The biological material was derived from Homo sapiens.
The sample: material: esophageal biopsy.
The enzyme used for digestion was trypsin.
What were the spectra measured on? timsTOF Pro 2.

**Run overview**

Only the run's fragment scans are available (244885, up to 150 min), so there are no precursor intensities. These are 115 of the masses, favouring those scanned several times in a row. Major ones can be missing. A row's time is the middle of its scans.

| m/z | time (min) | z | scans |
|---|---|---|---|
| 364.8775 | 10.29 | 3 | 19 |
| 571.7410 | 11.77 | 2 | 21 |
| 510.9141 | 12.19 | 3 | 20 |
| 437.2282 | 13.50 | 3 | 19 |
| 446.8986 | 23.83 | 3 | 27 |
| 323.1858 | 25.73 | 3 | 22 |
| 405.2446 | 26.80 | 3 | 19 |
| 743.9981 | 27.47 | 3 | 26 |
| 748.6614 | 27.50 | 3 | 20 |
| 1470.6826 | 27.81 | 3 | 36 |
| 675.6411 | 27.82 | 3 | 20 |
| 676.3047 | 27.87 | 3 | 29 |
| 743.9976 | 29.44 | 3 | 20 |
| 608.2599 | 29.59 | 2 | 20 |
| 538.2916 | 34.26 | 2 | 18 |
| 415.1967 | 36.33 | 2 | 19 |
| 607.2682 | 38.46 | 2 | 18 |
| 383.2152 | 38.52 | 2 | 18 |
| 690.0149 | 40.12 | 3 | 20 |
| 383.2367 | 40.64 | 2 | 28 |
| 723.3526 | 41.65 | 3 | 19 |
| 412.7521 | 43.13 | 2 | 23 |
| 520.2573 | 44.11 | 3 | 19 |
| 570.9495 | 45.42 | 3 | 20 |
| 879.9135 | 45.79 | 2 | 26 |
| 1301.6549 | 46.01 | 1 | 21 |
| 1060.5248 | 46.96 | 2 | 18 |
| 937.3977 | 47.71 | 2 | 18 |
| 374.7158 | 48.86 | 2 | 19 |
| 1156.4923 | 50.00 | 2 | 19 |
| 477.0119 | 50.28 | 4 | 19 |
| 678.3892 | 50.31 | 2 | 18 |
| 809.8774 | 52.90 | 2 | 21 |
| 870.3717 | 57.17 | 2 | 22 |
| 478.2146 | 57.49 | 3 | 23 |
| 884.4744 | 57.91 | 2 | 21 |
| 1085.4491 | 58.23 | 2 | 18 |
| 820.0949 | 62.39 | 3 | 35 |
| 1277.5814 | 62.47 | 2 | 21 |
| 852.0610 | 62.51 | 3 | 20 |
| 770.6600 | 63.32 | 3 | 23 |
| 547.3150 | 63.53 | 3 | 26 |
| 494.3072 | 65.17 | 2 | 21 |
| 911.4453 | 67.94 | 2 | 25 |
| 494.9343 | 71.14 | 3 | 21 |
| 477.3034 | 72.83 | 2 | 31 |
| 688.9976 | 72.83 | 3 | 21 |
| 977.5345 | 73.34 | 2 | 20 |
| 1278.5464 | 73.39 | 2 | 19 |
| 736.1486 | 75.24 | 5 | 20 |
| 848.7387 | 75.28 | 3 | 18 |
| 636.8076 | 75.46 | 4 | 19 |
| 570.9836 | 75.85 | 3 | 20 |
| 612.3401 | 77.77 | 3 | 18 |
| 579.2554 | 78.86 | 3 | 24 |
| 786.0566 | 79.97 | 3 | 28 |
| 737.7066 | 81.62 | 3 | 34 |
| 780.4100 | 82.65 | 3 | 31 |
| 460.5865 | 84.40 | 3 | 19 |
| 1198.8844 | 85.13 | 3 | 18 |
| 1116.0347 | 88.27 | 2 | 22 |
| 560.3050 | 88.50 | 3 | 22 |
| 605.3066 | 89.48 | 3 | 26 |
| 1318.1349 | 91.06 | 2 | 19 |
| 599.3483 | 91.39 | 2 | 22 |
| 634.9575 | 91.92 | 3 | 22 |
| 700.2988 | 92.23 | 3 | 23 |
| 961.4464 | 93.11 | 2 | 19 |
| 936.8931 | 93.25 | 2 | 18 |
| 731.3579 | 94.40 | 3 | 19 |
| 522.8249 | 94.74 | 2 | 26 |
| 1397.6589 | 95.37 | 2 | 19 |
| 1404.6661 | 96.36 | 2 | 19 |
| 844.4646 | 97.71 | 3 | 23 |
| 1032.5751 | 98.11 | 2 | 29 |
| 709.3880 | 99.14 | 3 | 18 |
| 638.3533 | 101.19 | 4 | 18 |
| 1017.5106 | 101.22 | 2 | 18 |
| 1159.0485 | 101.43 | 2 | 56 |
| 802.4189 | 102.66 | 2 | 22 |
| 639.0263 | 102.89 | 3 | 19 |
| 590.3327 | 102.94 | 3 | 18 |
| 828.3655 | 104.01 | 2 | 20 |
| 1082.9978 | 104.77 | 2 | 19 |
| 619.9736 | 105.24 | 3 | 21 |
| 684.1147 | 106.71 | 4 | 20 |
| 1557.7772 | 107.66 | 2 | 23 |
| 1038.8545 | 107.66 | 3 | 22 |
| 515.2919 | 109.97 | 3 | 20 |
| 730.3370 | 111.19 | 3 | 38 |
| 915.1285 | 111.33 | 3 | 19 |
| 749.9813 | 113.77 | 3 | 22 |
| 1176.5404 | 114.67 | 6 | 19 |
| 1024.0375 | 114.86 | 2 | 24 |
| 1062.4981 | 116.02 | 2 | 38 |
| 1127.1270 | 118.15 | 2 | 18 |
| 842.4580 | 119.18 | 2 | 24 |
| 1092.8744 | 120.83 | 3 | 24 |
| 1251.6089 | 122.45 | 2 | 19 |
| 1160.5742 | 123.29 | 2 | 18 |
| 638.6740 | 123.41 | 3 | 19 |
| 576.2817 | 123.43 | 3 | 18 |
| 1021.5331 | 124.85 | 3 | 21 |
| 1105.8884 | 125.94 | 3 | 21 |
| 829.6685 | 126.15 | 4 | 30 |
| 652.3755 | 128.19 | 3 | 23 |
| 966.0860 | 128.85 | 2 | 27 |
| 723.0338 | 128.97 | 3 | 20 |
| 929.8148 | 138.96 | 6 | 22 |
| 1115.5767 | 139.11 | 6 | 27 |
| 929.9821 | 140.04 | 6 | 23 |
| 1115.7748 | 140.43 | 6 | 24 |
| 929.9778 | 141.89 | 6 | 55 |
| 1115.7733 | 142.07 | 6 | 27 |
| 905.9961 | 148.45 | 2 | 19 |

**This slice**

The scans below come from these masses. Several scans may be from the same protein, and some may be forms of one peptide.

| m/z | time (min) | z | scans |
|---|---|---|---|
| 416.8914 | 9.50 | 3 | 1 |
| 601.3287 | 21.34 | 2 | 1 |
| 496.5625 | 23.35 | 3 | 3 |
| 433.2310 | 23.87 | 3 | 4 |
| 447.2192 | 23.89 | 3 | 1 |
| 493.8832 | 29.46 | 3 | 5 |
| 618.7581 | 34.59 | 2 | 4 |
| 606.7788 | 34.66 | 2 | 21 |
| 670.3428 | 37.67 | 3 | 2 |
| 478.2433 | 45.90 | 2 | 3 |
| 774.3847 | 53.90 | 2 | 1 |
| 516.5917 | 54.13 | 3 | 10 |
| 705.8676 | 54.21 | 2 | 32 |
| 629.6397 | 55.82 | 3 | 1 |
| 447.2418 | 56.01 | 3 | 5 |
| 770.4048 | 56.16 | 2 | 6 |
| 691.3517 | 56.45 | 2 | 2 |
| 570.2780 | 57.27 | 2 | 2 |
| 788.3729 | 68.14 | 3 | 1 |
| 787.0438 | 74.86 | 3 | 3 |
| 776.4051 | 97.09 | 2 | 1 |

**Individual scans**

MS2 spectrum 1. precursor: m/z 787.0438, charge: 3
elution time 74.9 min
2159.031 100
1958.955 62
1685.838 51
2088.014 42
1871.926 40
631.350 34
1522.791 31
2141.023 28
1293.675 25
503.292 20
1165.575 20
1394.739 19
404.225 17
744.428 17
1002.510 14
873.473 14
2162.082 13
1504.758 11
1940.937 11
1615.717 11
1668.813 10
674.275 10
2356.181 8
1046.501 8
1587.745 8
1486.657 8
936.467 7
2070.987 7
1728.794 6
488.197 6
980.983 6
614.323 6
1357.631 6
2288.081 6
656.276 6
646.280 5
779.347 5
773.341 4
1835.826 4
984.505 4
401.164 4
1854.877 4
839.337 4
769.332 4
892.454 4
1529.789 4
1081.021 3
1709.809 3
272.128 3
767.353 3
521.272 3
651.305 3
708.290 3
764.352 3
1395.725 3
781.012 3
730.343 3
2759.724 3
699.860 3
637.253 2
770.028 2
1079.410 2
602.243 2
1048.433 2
First choice: AEAESWYQTKYEELQVTAGR
Confidence: 99%
Annotated peaks: 272.128 -> b3; 401.164 -> b4; 404.225 -> y4; 488.197 -> b5; 503.292 -> y5; 521.272 -> internal YQTK; 614.323 -> y6-NH3; 631.350 -> y6; 646.280 -> a6; 656.276 -> b6-H2O; 674.275 -> b6; 744.428 -> y7; 873.473 -> y8; 936.467 -> y15(2+); 984.505 -> y9-H2O; 1002.510 -> y9; 1048.433 -> b9-H2O; 1165.575 -> y10; 1293.675 -> y11; 1357.631 -> b11; 1394.739 -> y12; 1486.657 -> b12; 1504.758 -> y13-H2O; 1522.791 -> y13; 1615.717 -> b13; 1668.813 -> y14-NH3; 1685.838 -> y14; 1728.794 -> b14; 1854.877 -> y15-NH3; 1871.926 -> y15; 1940.937 -> y16-H2O; 1958.955 -> y16; 2070.987 -> y17-NH3; 2088.014 -> y17; 2141.023 -> y18-H2O; 2159.031 -> y18; 2288.081 -> y19

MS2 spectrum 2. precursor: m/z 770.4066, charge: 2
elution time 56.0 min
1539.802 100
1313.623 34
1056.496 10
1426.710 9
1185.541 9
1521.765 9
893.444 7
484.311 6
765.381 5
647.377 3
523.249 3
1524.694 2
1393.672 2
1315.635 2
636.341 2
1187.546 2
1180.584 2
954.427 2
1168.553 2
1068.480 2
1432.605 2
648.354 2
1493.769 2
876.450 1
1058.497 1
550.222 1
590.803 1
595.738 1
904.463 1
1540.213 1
First choice: LLKEYQELM[Dioxidation]NVK
Confidence: 90%
Annotated peaks: 484.311 -> b4; 523.249 -> y4; 590.803 -> b9(2+); 636.341 -> y5; 647.377 -> b5; 765.381 -> y6; 893.444 -> y7; 904.463 -> b7; 1056.496 -> y8; 1180.584 -> b9; 1185.541 -> y9; 1313.623 -> y10; 1426.710 -> y11; 1539.802 -> prec

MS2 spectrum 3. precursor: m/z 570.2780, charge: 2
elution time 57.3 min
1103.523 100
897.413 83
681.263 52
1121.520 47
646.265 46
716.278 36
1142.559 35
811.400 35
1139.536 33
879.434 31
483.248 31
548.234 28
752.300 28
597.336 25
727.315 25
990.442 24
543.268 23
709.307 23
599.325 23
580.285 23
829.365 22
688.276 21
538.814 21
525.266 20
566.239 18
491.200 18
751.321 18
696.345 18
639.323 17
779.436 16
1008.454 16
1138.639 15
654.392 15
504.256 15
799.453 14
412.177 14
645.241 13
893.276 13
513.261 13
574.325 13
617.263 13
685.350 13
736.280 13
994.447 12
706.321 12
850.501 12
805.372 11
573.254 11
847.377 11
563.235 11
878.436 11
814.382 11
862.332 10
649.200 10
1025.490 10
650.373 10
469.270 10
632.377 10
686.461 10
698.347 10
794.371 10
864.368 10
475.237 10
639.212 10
First choice: LEGLEDALQK, carrying an aluminium ion in place of three protons (+23.958 Da) at an undetermined site
Confidence: 90%
Annotated peaks: 548.234 -> b5-H2O; 566.239 -> b5; 574.325 -> y5; 681.263 -> b6; 709.307 -> y6-H2O; 727.315 -> y6; 752.300 -> b7; 847.377 -> b8-H2O; 897.413 -> y8; 1008.454 -> y9-H2O

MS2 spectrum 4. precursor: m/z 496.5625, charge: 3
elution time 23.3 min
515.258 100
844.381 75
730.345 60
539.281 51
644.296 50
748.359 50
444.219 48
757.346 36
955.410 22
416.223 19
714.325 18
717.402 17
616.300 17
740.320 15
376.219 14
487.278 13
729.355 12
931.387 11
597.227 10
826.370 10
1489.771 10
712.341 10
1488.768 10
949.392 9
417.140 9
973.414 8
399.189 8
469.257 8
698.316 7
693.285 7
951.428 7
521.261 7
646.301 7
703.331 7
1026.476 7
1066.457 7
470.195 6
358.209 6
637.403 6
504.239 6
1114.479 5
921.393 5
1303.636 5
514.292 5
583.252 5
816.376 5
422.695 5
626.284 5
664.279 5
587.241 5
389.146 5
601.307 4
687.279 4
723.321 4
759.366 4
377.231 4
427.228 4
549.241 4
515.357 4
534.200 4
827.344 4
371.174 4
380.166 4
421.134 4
First choice: SRAEAESW[Dioxidation]YQTK
Confidence: 90%
Annotated peaks: 358.209 -> y3-H2O; 376.219 -> y3; 416.223 -> a4; 422.695 -> y6(2+); 444.219 -> b4; 515.258 -> b5; 539.281 -> y4; 597.227 -> internal SW[Dioxidation]YQ; 616.300 -> a6; 626.284 -> b6-H2O; 644.296 -> b6; 740.320 -> y5-NH3; 757.346 -> y5; 826.370 -> y6-H2O; 827.344 -> y6-NH3; 844.381 -> y6; 931.387 -> b8-H2O; 949.392 -> b8; 955.410 -> y7-H2O; 973.414 -> y7

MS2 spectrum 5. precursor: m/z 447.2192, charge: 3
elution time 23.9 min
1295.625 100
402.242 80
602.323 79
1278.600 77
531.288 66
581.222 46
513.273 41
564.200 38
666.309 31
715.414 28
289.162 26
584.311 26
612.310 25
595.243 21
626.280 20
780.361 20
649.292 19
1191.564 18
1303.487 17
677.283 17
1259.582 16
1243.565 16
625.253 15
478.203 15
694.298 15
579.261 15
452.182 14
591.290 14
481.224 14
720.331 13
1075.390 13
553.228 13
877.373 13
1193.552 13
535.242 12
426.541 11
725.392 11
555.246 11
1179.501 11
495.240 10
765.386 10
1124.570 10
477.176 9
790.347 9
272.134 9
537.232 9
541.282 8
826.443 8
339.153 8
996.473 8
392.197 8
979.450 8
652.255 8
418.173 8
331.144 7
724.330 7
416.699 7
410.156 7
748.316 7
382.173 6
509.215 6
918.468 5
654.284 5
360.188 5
First choice: NTKQEIAEINR with an aluminium ion in place of three protons (+23.958 Da) (unlocalised)
Confidence: 90%
Annotated peaks: 272.134 -> y2-NH3; 289.162 -> y2; 402.242 -> y3; 513.273 -> y4-H2O; 531.288 -> y4; 584.311 -> y5-H2O; 602.323 -> y5; 625.253 -> b5; 715.414 -> y6; 720.331 -> b6-H2O; 979.450 -> y8-NH3; 996.473 -> y8; 1124.570 -> y9

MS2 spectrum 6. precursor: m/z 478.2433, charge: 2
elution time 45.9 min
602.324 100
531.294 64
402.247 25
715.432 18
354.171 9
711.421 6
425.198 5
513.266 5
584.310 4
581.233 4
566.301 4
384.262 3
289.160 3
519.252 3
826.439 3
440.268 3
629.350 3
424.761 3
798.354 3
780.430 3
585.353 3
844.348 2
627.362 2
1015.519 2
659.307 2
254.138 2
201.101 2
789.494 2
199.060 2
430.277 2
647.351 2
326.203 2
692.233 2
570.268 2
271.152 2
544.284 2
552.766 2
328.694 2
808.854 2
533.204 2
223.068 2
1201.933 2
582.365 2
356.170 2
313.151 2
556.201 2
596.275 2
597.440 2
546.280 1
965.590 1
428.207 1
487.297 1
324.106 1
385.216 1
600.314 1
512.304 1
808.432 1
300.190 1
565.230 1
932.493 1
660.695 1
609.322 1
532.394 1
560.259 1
Compared with scan 5, the neutral mass is about 384.16 Da lighter. Recurring here: that scan's y2, y3, y4 and y5.
First choice: [Gln->pyro-Glu]-QEIAEINR
Confidence: 98%
Annotated peaks: 223.068 -> b2-H2O; 271.152 -> y2-H2O; 289.160 -> y2; 354.171 -> b3; 385.216 -> y3-NH3; 402.247 -> y3; 425.198 -> b4; 531.294 -> y4; 584.310 -> y5-H2O; 602.324 -> y5; 826.439 -> y7-H2O

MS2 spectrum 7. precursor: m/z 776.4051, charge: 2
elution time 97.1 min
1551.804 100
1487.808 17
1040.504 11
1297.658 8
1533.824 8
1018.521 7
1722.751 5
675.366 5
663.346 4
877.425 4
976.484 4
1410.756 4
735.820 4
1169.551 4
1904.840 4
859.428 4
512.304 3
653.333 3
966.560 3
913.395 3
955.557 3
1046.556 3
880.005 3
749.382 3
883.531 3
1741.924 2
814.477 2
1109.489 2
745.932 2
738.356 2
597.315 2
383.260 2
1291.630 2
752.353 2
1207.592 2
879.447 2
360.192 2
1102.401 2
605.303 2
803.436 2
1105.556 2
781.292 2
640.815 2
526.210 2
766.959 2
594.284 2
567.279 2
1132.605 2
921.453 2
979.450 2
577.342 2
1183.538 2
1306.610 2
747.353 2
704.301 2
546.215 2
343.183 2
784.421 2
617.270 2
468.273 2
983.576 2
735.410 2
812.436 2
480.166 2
First choice: [Formyl]-LLKEYQELM[Oxidation]NVK
Confidence: 75%
Runners-up: LLK[Formyl]EYQELM[Oxidation]NVK - 10%; something unlisted - 15%
The site of the modification is ambiguous.
Annotated peaks under the best match: 383.260 -> b3; 512.304 -> b4; 640.815 -> y10-NH3(2+); 675.366 -> b5; 749.382 -> y6; 803.436 -> b6; 859.428 -> y7-H2O; 1040.504 -> y8; 1169.551 -> y9; 1297.658 -> y10; 1306.610 -> b10; 1410.756 -> y11; 1551.804 -> prec

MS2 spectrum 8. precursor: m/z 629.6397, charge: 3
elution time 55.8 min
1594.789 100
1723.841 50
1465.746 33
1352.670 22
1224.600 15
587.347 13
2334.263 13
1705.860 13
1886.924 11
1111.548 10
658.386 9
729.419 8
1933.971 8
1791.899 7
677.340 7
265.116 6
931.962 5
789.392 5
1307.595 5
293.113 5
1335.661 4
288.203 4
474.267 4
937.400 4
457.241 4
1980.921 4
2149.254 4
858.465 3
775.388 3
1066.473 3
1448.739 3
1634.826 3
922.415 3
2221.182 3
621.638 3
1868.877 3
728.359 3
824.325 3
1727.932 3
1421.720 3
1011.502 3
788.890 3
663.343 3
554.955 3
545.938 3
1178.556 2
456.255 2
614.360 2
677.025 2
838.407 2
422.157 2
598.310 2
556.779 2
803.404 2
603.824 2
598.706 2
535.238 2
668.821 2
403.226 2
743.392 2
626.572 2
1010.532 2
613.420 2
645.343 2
First choice: YEELQVT[Formyl]AGRHGDDLR
Confidence: 35%
Runners-up: something unlisted - 65%
Annotated peaks: 265.116 -> a2; 288.203 -> y2; 293.113 -> b2; 403.226 -> y3; 422.157 -> b3; 535.238 -> b4; 788.890 -> y14-H2O(2+); 789.392 -> y14-NH3(2+); 1224.600 -> y11; 1335.661 -> y12-NH3; 1352.670 -> y12; 1448.739 -> y13-NH3; 1465.746 -> y13; 1594.789 -> y14; 1723.841 -> y15

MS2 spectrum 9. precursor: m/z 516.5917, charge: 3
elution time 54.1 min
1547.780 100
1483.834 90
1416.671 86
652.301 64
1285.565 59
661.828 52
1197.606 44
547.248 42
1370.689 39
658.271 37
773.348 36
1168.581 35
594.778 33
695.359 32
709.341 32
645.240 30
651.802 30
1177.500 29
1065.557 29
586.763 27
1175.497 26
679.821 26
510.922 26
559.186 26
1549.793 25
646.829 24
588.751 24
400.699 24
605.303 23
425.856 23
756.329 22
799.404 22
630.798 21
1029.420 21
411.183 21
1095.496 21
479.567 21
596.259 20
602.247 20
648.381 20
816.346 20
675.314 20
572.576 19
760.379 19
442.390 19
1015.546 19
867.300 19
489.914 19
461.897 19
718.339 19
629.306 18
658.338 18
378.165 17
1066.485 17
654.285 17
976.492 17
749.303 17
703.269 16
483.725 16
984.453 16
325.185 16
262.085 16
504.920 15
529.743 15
First choice: unknown

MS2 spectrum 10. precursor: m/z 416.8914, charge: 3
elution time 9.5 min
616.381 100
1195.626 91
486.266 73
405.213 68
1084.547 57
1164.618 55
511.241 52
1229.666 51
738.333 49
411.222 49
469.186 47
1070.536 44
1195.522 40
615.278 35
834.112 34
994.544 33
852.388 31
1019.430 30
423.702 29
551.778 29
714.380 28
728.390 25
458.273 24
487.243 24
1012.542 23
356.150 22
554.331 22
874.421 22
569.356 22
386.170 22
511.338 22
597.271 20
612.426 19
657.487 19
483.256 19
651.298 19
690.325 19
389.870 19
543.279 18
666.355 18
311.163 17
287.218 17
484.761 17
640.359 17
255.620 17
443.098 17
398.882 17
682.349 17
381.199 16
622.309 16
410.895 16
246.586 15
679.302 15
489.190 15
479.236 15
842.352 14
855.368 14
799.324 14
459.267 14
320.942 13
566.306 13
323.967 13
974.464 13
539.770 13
First choice: none found

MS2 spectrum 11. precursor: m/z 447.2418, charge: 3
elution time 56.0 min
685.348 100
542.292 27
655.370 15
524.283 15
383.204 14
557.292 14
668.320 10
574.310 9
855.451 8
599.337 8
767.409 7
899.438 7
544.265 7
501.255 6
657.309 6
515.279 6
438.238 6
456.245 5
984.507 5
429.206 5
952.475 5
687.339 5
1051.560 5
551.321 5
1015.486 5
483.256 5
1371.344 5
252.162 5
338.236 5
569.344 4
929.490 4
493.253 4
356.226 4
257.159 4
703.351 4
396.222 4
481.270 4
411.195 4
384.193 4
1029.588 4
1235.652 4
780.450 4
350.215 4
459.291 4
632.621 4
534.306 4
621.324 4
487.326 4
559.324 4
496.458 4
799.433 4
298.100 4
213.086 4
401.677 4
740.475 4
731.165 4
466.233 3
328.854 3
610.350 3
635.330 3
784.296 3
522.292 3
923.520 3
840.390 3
First choice: NKLEGLE[Dehydrated]DALQK
Confidence: 85%
Runners-up: NKLEGLED[Dehydrated]ALQK - 5%
The site of the modification is ambiguous.
Annotated peaks under the best match: 257.159 -> y2-H2O; 298.100 -> internal E[Dehydrated]DA; 356.226 -> b3; 459.291 -> y4; 524.283 -> b5-H2O; 542.292 -> b5; 557.292 -> y5-NH3; 574.310 -> y5; 655.370 -> b6; 668.320 -> y6-NH3; 685.348 -> y6; 855.451 -> y8; 952.475 -> b9; 984.507 -> y9

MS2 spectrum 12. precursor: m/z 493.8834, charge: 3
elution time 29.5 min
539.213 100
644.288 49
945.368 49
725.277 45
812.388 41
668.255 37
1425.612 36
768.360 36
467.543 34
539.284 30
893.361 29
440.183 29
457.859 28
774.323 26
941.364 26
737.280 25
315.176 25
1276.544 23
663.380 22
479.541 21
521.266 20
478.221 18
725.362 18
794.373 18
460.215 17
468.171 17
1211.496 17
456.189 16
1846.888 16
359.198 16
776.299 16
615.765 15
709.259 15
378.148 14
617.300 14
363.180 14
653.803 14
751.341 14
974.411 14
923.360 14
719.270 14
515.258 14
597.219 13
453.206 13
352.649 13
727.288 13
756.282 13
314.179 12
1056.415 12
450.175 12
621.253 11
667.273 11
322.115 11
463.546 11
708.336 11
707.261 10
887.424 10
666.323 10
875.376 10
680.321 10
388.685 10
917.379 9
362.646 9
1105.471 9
First choice: SRAEAESWYQTK with an aluminium ion in place of three protons (+23.958 Da) (unlocalised)
Confidence: 90%
Annotated peaks: 315.176 -> b3; 359.198 -> y3-NH3; 363.180 -> y5(2+); 378.148 -> b7(2+); 440.183 -> a4; 468.171 -> b4; 521.266 -> y4-H2O; 539.213 -> b5; 539.284 -> y4; 667.273 -> b11(2+); 668.255 -> b6; 708.336 -> y5-NH3; 725.362 -> y5; 737.280 -> b7-H2O; 794.373 -> y6-H2O; 812.388 -> y6; 923.360 -> b8-H2O; 941.364 -> b8

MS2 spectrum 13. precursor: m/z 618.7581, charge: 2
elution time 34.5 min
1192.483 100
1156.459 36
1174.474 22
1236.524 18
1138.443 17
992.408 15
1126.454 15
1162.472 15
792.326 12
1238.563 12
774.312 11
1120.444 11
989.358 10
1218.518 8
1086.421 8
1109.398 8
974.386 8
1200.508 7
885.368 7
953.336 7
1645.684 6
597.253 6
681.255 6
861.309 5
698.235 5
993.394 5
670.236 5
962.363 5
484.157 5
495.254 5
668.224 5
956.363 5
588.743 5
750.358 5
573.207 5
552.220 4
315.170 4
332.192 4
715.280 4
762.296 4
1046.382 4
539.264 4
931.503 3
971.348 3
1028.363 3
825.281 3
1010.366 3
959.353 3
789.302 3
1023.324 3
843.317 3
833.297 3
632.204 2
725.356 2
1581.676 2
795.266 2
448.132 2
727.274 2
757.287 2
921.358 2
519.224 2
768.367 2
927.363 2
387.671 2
First choice: AEAESWYQTK with an aluminium ion in place of three protons (+23.958 Da); the site is not settled
Confidence: 35%
Runners-up: something unlisted - 65%
Annotated peaks: 698.235 -> b6; 725.356 -> y5; 861.309 -> b7; 971.348 -> b8-H2O; 989.358 -> b8

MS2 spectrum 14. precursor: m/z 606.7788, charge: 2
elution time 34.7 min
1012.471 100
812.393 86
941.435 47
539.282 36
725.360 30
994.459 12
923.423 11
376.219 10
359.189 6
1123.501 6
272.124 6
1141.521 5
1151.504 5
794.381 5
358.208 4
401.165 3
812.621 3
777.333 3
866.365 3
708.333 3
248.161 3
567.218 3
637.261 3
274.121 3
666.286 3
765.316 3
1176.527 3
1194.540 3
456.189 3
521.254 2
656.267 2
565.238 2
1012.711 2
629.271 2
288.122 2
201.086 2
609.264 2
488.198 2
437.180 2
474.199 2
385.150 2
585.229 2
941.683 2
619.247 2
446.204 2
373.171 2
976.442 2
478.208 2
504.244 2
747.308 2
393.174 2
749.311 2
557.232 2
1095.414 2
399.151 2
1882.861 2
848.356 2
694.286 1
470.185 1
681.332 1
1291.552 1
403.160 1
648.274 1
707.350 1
Compared with scan 1, the neutral mass is about 1146.57 Da lighter. Shared peaks include scan 1's b3, b4 and b5. Moved by the same mass: scan 1's y13 to 376.219 (y3 here), y14 to 539.282 (y4 here), y15 to 725.360 (y5 here), y16 to 812.393 (y6 here), y17 to 941.435 (y7 here).
First choice: AEAESWYQTK
Confidence: 99%
Annotated peaks: 201.086 -> b2; 248.161 -> y2; 272.124 -> b3; 358.208 -> y3-H2O; 359.189 -> y3-NH3; 373.171 -> a4; 376.219 -> y3; 385.150 -> internal ESW-H2O; 393.174 -> internal YQT; 401.165 -> b4; 403.160 -> internal ESW; 437.180 -> internal SWY; 470.185 -> b5-H2O; 474.199 -> internal AESW; 478.208 -> internal WYQ; 488.198 -> b5; 539.282 -> y4; 565.238 -> internal SWYQ; 656.267 -> b6-H2O; 707.350 -> y5-H2O; 708.333 -> y5-NH3; 725.360 -> y5; 794.381 -> y6-H2O; 812.393 -> y6; 923.423 -> y7-H2O; 941.435 -> y7; 994.459 -> y8-H2O; 1012.471 -> y8; 1123.501 -> y9-H2O; 1141.521 -> y9

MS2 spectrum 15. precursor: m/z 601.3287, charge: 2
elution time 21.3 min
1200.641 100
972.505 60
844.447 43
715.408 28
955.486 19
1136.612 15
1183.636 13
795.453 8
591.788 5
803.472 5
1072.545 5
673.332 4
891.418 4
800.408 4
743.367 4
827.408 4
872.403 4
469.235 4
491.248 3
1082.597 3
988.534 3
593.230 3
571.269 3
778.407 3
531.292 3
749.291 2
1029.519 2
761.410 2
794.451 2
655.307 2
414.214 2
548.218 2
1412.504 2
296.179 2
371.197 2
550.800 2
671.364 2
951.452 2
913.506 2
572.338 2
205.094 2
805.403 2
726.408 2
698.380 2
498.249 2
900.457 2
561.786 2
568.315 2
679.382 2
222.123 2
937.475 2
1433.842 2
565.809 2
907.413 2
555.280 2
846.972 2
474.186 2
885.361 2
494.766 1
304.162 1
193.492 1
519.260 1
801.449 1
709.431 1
First choice: TKQEIAEINR
Confidence: 99%
Annotated peaks: 414.214 -> y7-NH3(2+); 469.235 -> b4-H2O; 531.292 -> y4; 550.800 -> y9(2+); 671.364 -> b6; 698.380 -> y6-NH3; 715.408 -> y6; 800.408 -> b7; 827.408 -> y7-NH3; 844.447 -> y7; 913.506 -> b8; 955.486 -> y8-NH3; 972.505 -> y8; 1082.597 -> y9-H2O

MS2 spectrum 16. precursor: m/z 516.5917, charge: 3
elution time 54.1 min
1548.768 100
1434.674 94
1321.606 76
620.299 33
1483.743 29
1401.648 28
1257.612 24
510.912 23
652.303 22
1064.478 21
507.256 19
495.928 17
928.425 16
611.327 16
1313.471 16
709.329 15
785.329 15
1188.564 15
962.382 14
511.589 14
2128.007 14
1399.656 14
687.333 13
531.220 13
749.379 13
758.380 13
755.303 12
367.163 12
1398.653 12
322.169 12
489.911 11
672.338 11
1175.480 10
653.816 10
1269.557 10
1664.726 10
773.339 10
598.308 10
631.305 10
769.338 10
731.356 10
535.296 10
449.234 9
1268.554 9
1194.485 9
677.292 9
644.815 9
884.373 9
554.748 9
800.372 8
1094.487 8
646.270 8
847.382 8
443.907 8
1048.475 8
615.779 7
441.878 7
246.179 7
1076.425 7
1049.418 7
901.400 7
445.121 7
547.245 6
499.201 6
Compared with scan 2, this peptide measures about 7.95 Da heavier. Shifted by that mass: scan 2's b9 to 1188.564, y6 to 773.339, y7 to 901.400, y10 to 1321.606, y11 to 1434.674.
First choice: LLKEYQELM[Oxidation]NVK + an aluminium ion in place of three protons (+23.958 Da) (site open)
Confidence: 90%
Annotated peaks: 246.179 -> y2; 507.256 -> y4; 510.912 -> prec-NH3(3+); 652.303 -> y10-H2O(2+); 709.329 -> y11-NH3(2+); 773.339 -> y6; 884.373 -> y7-NH3; 901.400 -> y7; 928.425 -> b7; 1064.478 -> y8; 1175.480 -> y9-H2O; 1188.564 -> b9; 1321.606 -> y10; 1401.648 -> b11; 1434.674 -> y11

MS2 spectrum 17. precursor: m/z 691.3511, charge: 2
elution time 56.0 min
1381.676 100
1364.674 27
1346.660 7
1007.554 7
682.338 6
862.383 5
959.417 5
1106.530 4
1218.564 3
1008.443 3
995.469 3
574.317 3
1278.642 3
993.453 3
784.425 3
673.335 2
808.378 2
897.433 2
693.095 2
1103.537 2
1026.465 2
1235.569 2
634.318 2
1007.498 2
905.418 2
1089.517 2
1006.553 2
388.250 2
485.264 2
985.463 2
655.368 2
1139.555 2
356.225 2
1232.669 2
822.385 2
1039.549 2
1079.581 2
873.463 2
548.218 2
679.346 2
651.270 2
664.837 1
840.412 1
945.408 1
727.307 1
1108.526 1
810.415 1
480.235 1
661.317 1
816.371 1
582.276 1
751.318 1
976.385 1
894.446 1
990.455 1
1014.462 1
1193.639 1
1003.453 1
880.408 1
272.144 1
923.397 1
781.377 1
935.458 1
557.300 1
Against scan 3, the neutral mass is about 242.15 Da heavier. Recurring here: scan 3's y5, y6 and y8. Shifted by that mass: scan 3's b5 to 808.378 (b7 here), b6 to 923.397 (b8 here).
First choice: NKLEGLEDALQK, carrying an aluminium ion in place of three protons (+23.958 Da) at an undetermined site
Confidence: 90%
Annotated peaks: 356.225 -> b3; 388.250 -> y3; 485.264 -> b4; 557.300 -> y5-NH3; 574.317 -> y5; 634.318 -> y11(2+); 655.368 -> b6; 682.338 -> prec-H2O(2+); 727.307 -> y6; 808.378 -> b7; 822.385 -> y7-H2O; 840.412 -> y7; 880.408 -> y8-NH3; 897.433 -> y8; 923.397 -> b8; 1008.443 -> y9-H2O; 1026.465 -> y9; 1089.517 -> b10-H2O; 1139.555 -> y10; 1218.564 -> b11-NH3; 1235.569 -> b11; 1381.676 -> prec

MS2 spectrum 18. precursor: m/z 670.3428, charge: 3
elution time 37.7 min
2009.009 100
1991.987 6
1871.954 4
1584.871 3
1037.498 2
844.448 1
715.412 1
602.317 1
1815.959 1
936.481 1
First choice: HGDDLRNTKQEIAEINR
Confidence: 90%
Annotated peaks: 602.317 -> y5; 715.412 -> y6; 844.448 -> y7; 936.481 -> y16(2+); 1037.498 -> b9; 1584.871 -> y13; 1871.954 -> y16; 2009.009 -> prec

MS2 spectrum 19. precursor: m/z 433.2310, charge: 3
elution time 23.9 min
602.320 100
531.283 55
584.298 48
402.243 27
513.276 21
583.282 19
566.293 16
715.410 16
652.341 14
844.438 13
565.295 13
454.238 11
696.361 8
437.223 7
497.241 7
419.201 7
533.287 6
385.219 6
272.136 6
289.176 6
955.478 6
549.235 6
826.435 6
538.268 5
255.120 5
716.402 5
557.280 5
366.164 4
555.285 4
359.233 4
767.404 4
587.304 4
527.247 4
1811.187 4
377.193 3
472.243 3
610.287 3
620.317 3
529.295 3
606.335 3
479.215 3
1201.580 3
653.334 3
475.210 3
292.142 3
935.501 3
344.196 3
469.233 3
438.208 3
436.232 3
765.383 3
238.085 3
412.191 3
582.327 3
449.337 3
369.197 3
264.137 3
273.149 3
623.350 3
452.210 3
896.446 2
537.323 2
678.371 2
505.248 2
Against scan 5, this peptide measures about 41.96 Da lighter. Shared peaks include scan 5's y3, y4, y5 and y6. Shifted by that mass: that scan's b5 to 583.282.
First choice: NT[Dehydrated]KQEIAEINR
Confidence: 85%
Runners-up: something unlisted - 15%
Annotated peaks: 272.136 -> y2-NH3; 292.142 -> b5(2+); 385.219 -> y3-NH3; 402.243 -> y3; 436.232 -> b4-H2O; 437.223 -> b4-NH3; 454.238 -> b4; 513.276 -> y4-H2O; 531.283 -> y4; 555.285 -> a5; 583.282 -> b5; 602.320 -> y5; 696.361 -> b6; 715.410 -> y6; 767.404 -> b7; 826.435 -> y7-H2O; 844.438 -> y7; 896.446 -> b8; 955.478 -> y8-NH3

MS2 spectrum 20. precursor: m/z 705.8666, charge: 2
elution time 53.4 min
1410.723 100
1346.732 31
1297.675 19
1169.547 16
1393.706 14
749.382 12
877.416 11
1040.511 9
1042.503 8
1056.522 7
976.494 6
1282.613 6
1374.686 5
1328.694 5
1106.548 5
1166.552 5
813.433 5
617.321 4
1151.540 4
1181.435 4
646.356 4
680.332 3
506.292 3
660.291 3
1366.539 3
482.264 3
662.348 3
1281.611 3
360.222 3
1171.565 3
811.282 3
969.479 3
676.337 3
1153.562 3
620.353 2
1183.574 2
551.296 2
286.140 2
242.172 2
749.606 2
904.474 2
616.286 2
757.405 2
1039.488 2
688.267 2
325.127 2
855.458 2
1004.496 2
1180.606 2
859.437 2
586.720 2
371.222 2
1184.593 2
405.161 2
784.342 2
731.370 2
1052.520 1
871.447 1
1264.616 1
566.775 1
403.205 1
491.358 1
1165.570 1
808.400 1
First choice: LKEYQELM[Oxidation]NVK
Confidence: 99%
Annotated peaks: 360.222 -> y3; 371.222 -> b3; 662.348 -> b5; 731.370 -> y6-H2O; 749.382 -> y6; 859.437 -> y7-H2O; 904.474 -> b7; 1040.511 -> y8; 1151.540 -> y9-H2O; 1169.547 -> y9; 1264.616 -> b10; 1410.723 -> prec

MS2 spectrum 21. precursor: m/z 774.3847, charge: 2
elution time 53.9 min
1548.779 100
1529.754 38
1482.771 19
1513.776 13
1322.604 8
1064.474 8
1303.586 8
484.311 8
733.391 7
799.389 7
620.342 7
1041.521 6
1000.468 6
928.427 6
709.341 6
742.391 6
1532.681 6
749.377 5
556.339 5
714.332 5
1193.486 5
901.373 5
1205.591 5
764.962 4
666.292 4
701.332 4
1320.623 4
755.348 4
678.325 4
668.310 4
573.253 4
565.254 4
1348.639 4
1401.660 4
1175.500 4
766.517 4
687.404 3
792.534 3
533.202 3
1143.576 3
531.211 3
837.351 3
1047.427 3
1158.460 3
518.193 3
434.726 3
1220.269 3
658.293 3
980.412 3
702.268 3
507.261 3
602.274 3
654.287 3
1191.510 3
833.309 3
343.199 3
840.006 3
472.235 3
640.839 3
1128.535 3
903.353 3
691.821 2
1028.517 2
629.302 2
First choice: no peptide assigned

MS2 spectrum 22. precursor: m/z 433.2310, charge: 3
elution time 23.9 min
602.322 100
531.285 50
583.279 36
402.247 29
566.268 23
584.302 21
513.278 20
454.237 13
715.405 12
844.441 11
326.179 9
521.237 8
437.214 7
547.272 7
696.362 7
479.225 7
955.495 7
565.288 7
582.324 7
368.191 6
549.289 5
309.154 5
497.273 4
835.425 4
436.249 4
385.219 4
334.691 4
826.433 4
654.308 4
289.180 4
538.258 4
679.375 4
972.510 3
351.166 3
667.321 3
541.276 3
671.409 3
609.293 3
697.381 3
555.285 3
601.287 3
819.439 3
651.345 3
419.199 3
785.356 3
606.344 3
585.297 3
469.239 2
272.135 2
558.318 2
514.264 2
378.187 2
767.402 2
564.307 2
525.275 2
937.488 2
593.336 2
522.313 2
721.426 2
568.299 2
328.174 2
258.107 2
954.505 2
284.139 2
The same precursor as scan 19 and at about the same time. The peaks in common include that scan's b5, b6, b7, y3, y4, y5, y6 and y7.
First choice: NT[Dehydrated]KQEIAEINR
Confidence: 85%
Runners-up: something unlisted - 15%
Annotated peaks: 258.107 -> internal QE; 272.135 -> y2-NH3; 309.154 -> b3-NH3; 326.179 -> b3; 385.219 -> y3-NH3; 402.247 -> y3; 437.214 -> b4-NH3; 454.237 -> b4; 469.239 -> internal T[Dehydrated]KQE; 513.278 -> y4-H2O; 514.264 -> y4-NH3; 531.285 -> y4; 555.285 -> a5; 583.279 -> b5; 585.297 -> y5-NH3; 602.322 -> y5; 696.362 -> b6; 715.405 -> y6; 767.402 -> b7; 826.433 -> y7-H2O; 844.441 -> y7; 954.505 -> y8-H2O; 972.510 -> y8

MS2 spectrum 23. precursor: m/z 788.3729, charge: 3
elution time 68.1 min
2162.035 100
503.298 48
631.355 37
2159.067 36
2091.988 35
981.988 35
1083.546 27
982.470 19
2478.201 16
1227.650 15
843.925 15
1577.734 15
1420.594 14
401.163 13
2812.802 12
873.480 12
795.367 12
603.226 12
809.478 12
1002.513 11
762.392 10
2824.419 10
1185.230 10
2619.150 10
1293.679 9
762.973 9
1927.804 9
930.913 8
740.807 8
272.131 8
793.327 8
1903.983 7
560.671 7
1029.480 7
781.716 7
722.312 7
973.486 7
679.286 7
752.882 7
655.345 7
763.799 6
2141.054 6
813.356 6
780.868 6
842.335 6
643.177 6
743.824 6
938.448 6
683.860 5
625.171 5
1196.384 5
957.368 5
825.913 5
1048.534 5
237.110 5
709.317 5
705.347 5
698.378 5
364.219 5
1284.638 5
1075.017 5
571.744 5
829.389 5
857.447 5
First choice: AEAESW[Trp->Kynurenin]YQTKYEELQVTAGR
Confidence: 35%
Runners-up: something unlisted - 65%
Annotated peaks: 401.163 -> b4; 503.298 -> y5; 631.355 -> y6; 752.882 -> y13-H2O(2+); 873.480 -> y8; 930.913 -> b15(2+); 938.448 -> y15(2+); 973.486 -> y16-NH3(2+); 981.988 -> y16(2+); 1002.513 -> y9; 1293.679 -> y11; 2091.988 -> y17

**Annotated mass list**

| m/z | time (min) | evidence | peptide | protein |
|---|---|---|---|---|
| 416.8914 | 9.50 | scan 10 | unlabelled | - |
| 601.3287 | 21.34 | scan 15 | TKQEIAEINR | KRT6A (or a close relative), a contaminant |
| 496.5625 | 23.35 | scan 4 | SRAEAESW[Dioxidation]YQTK | KRT6A (or a close relative), a contaminant |
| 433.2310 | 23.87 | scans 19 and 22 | NT[Dehydrated]KQEIAEINR | KRT6A (or a close relative), a contaminant |
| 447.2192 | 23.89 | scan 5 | NTKQEIAEINR plus an aluminium ion in place of three protons (+23.958 Da), site not determined | KRT6A (or a close relative), a contaminant |
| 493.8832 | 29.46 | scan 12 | SRAEAESWYQTK with an aluminium ion in place of three protons (+23.958 Da); the site is not settled | KRT6A (or a close relative), a contaminant |
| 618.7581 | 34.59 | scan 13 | AEAESWYQTK, carrying an aluminium ion in place of three protons (+23.958 Da) at an undetermined site (only a guess) | KRT6A (or a close relative), a contaminant, if the peptide is right |
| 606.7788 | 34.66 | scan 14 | AEAESWYQTK | KRT6A (or a close relative), a contaminant |
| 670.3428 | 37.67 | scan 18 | HGDDLRNTKQEIAEINR | KRT6A (or a close relative), a contaminant |
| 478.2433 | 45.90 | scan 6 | [Gln->pyro-Glu]-QEIAEINR | KRT6A (or a close relative), a contaminant |
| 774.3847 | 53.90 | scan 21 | unlabelled | - |
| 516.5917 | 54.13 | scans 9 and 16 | LLKEYQELM[Oxidation]NVK + an aluminium ion in place of three protons (+23.958 Da) (site open) | KRT6A (or a close relative), a contaminant |
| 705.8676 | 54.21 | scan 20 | LKEYQELM[Oxidation]NVK | KRT6A (or a close relative), a contaminant |
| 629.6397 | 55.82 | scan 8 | YEELQVT[Formyl]AGRHGDDLR (only a guess) | KRT6A (or a close relative), a contaminant, if the peptide is right |
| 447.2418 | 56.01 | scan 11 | NKLEGLE[Dehydrated]DALQK (site uncertain) | KRT6A (or a close relative), a contaminant |
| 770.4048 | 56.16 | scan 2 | LLKEYQELM[Dioxidation]NVK | KRT6A (or a close relative), a contaminant |
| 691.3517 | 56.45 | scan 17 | NKLEGLEDALQK, carrying an aluminium ion in place of three protons (+23.958 Da) at an undetermined site | KRT6A (or a close relative), a contaminant |
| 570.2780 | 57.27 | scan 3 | LEGLEDALQK, carrying an aluminium ion in place of three protons (+23.958 Da) at an undetermined site | KRT6A (or a close relative), a contaminant |
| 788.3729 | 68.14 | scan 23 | AEAESW[Trp->Kynurenin]YQTKYEELQVTAGR (only a guess) | KRT6A (or a close relative), a contaminant, if the peptide is right |
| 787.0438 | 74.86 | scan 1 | AEAESWYQTKYEELQVTAGR | KRT6A (or a close relative), a contaminant |
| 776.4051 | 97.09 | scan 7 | [Formyl]-LLKEYQELM[Oxidation]NVK (site uncertain) | KRT6A (or a close relative), a contaminant |

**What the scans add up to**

- Scans 1, 2, 3, 4, 5, 6, 7, 11, 12, 14, 15, 16, 17, 18, 19, 20 and 22: 11 peptides of Keratin, type II cytoskeletal 6A (KRT6A, P02538), a common contaminant. These scans cover residues 348-386, 425-436 and 444-455 of its 564 residues. Each could also come from a close relative. Scans 8, 13 and 23 may belong here too.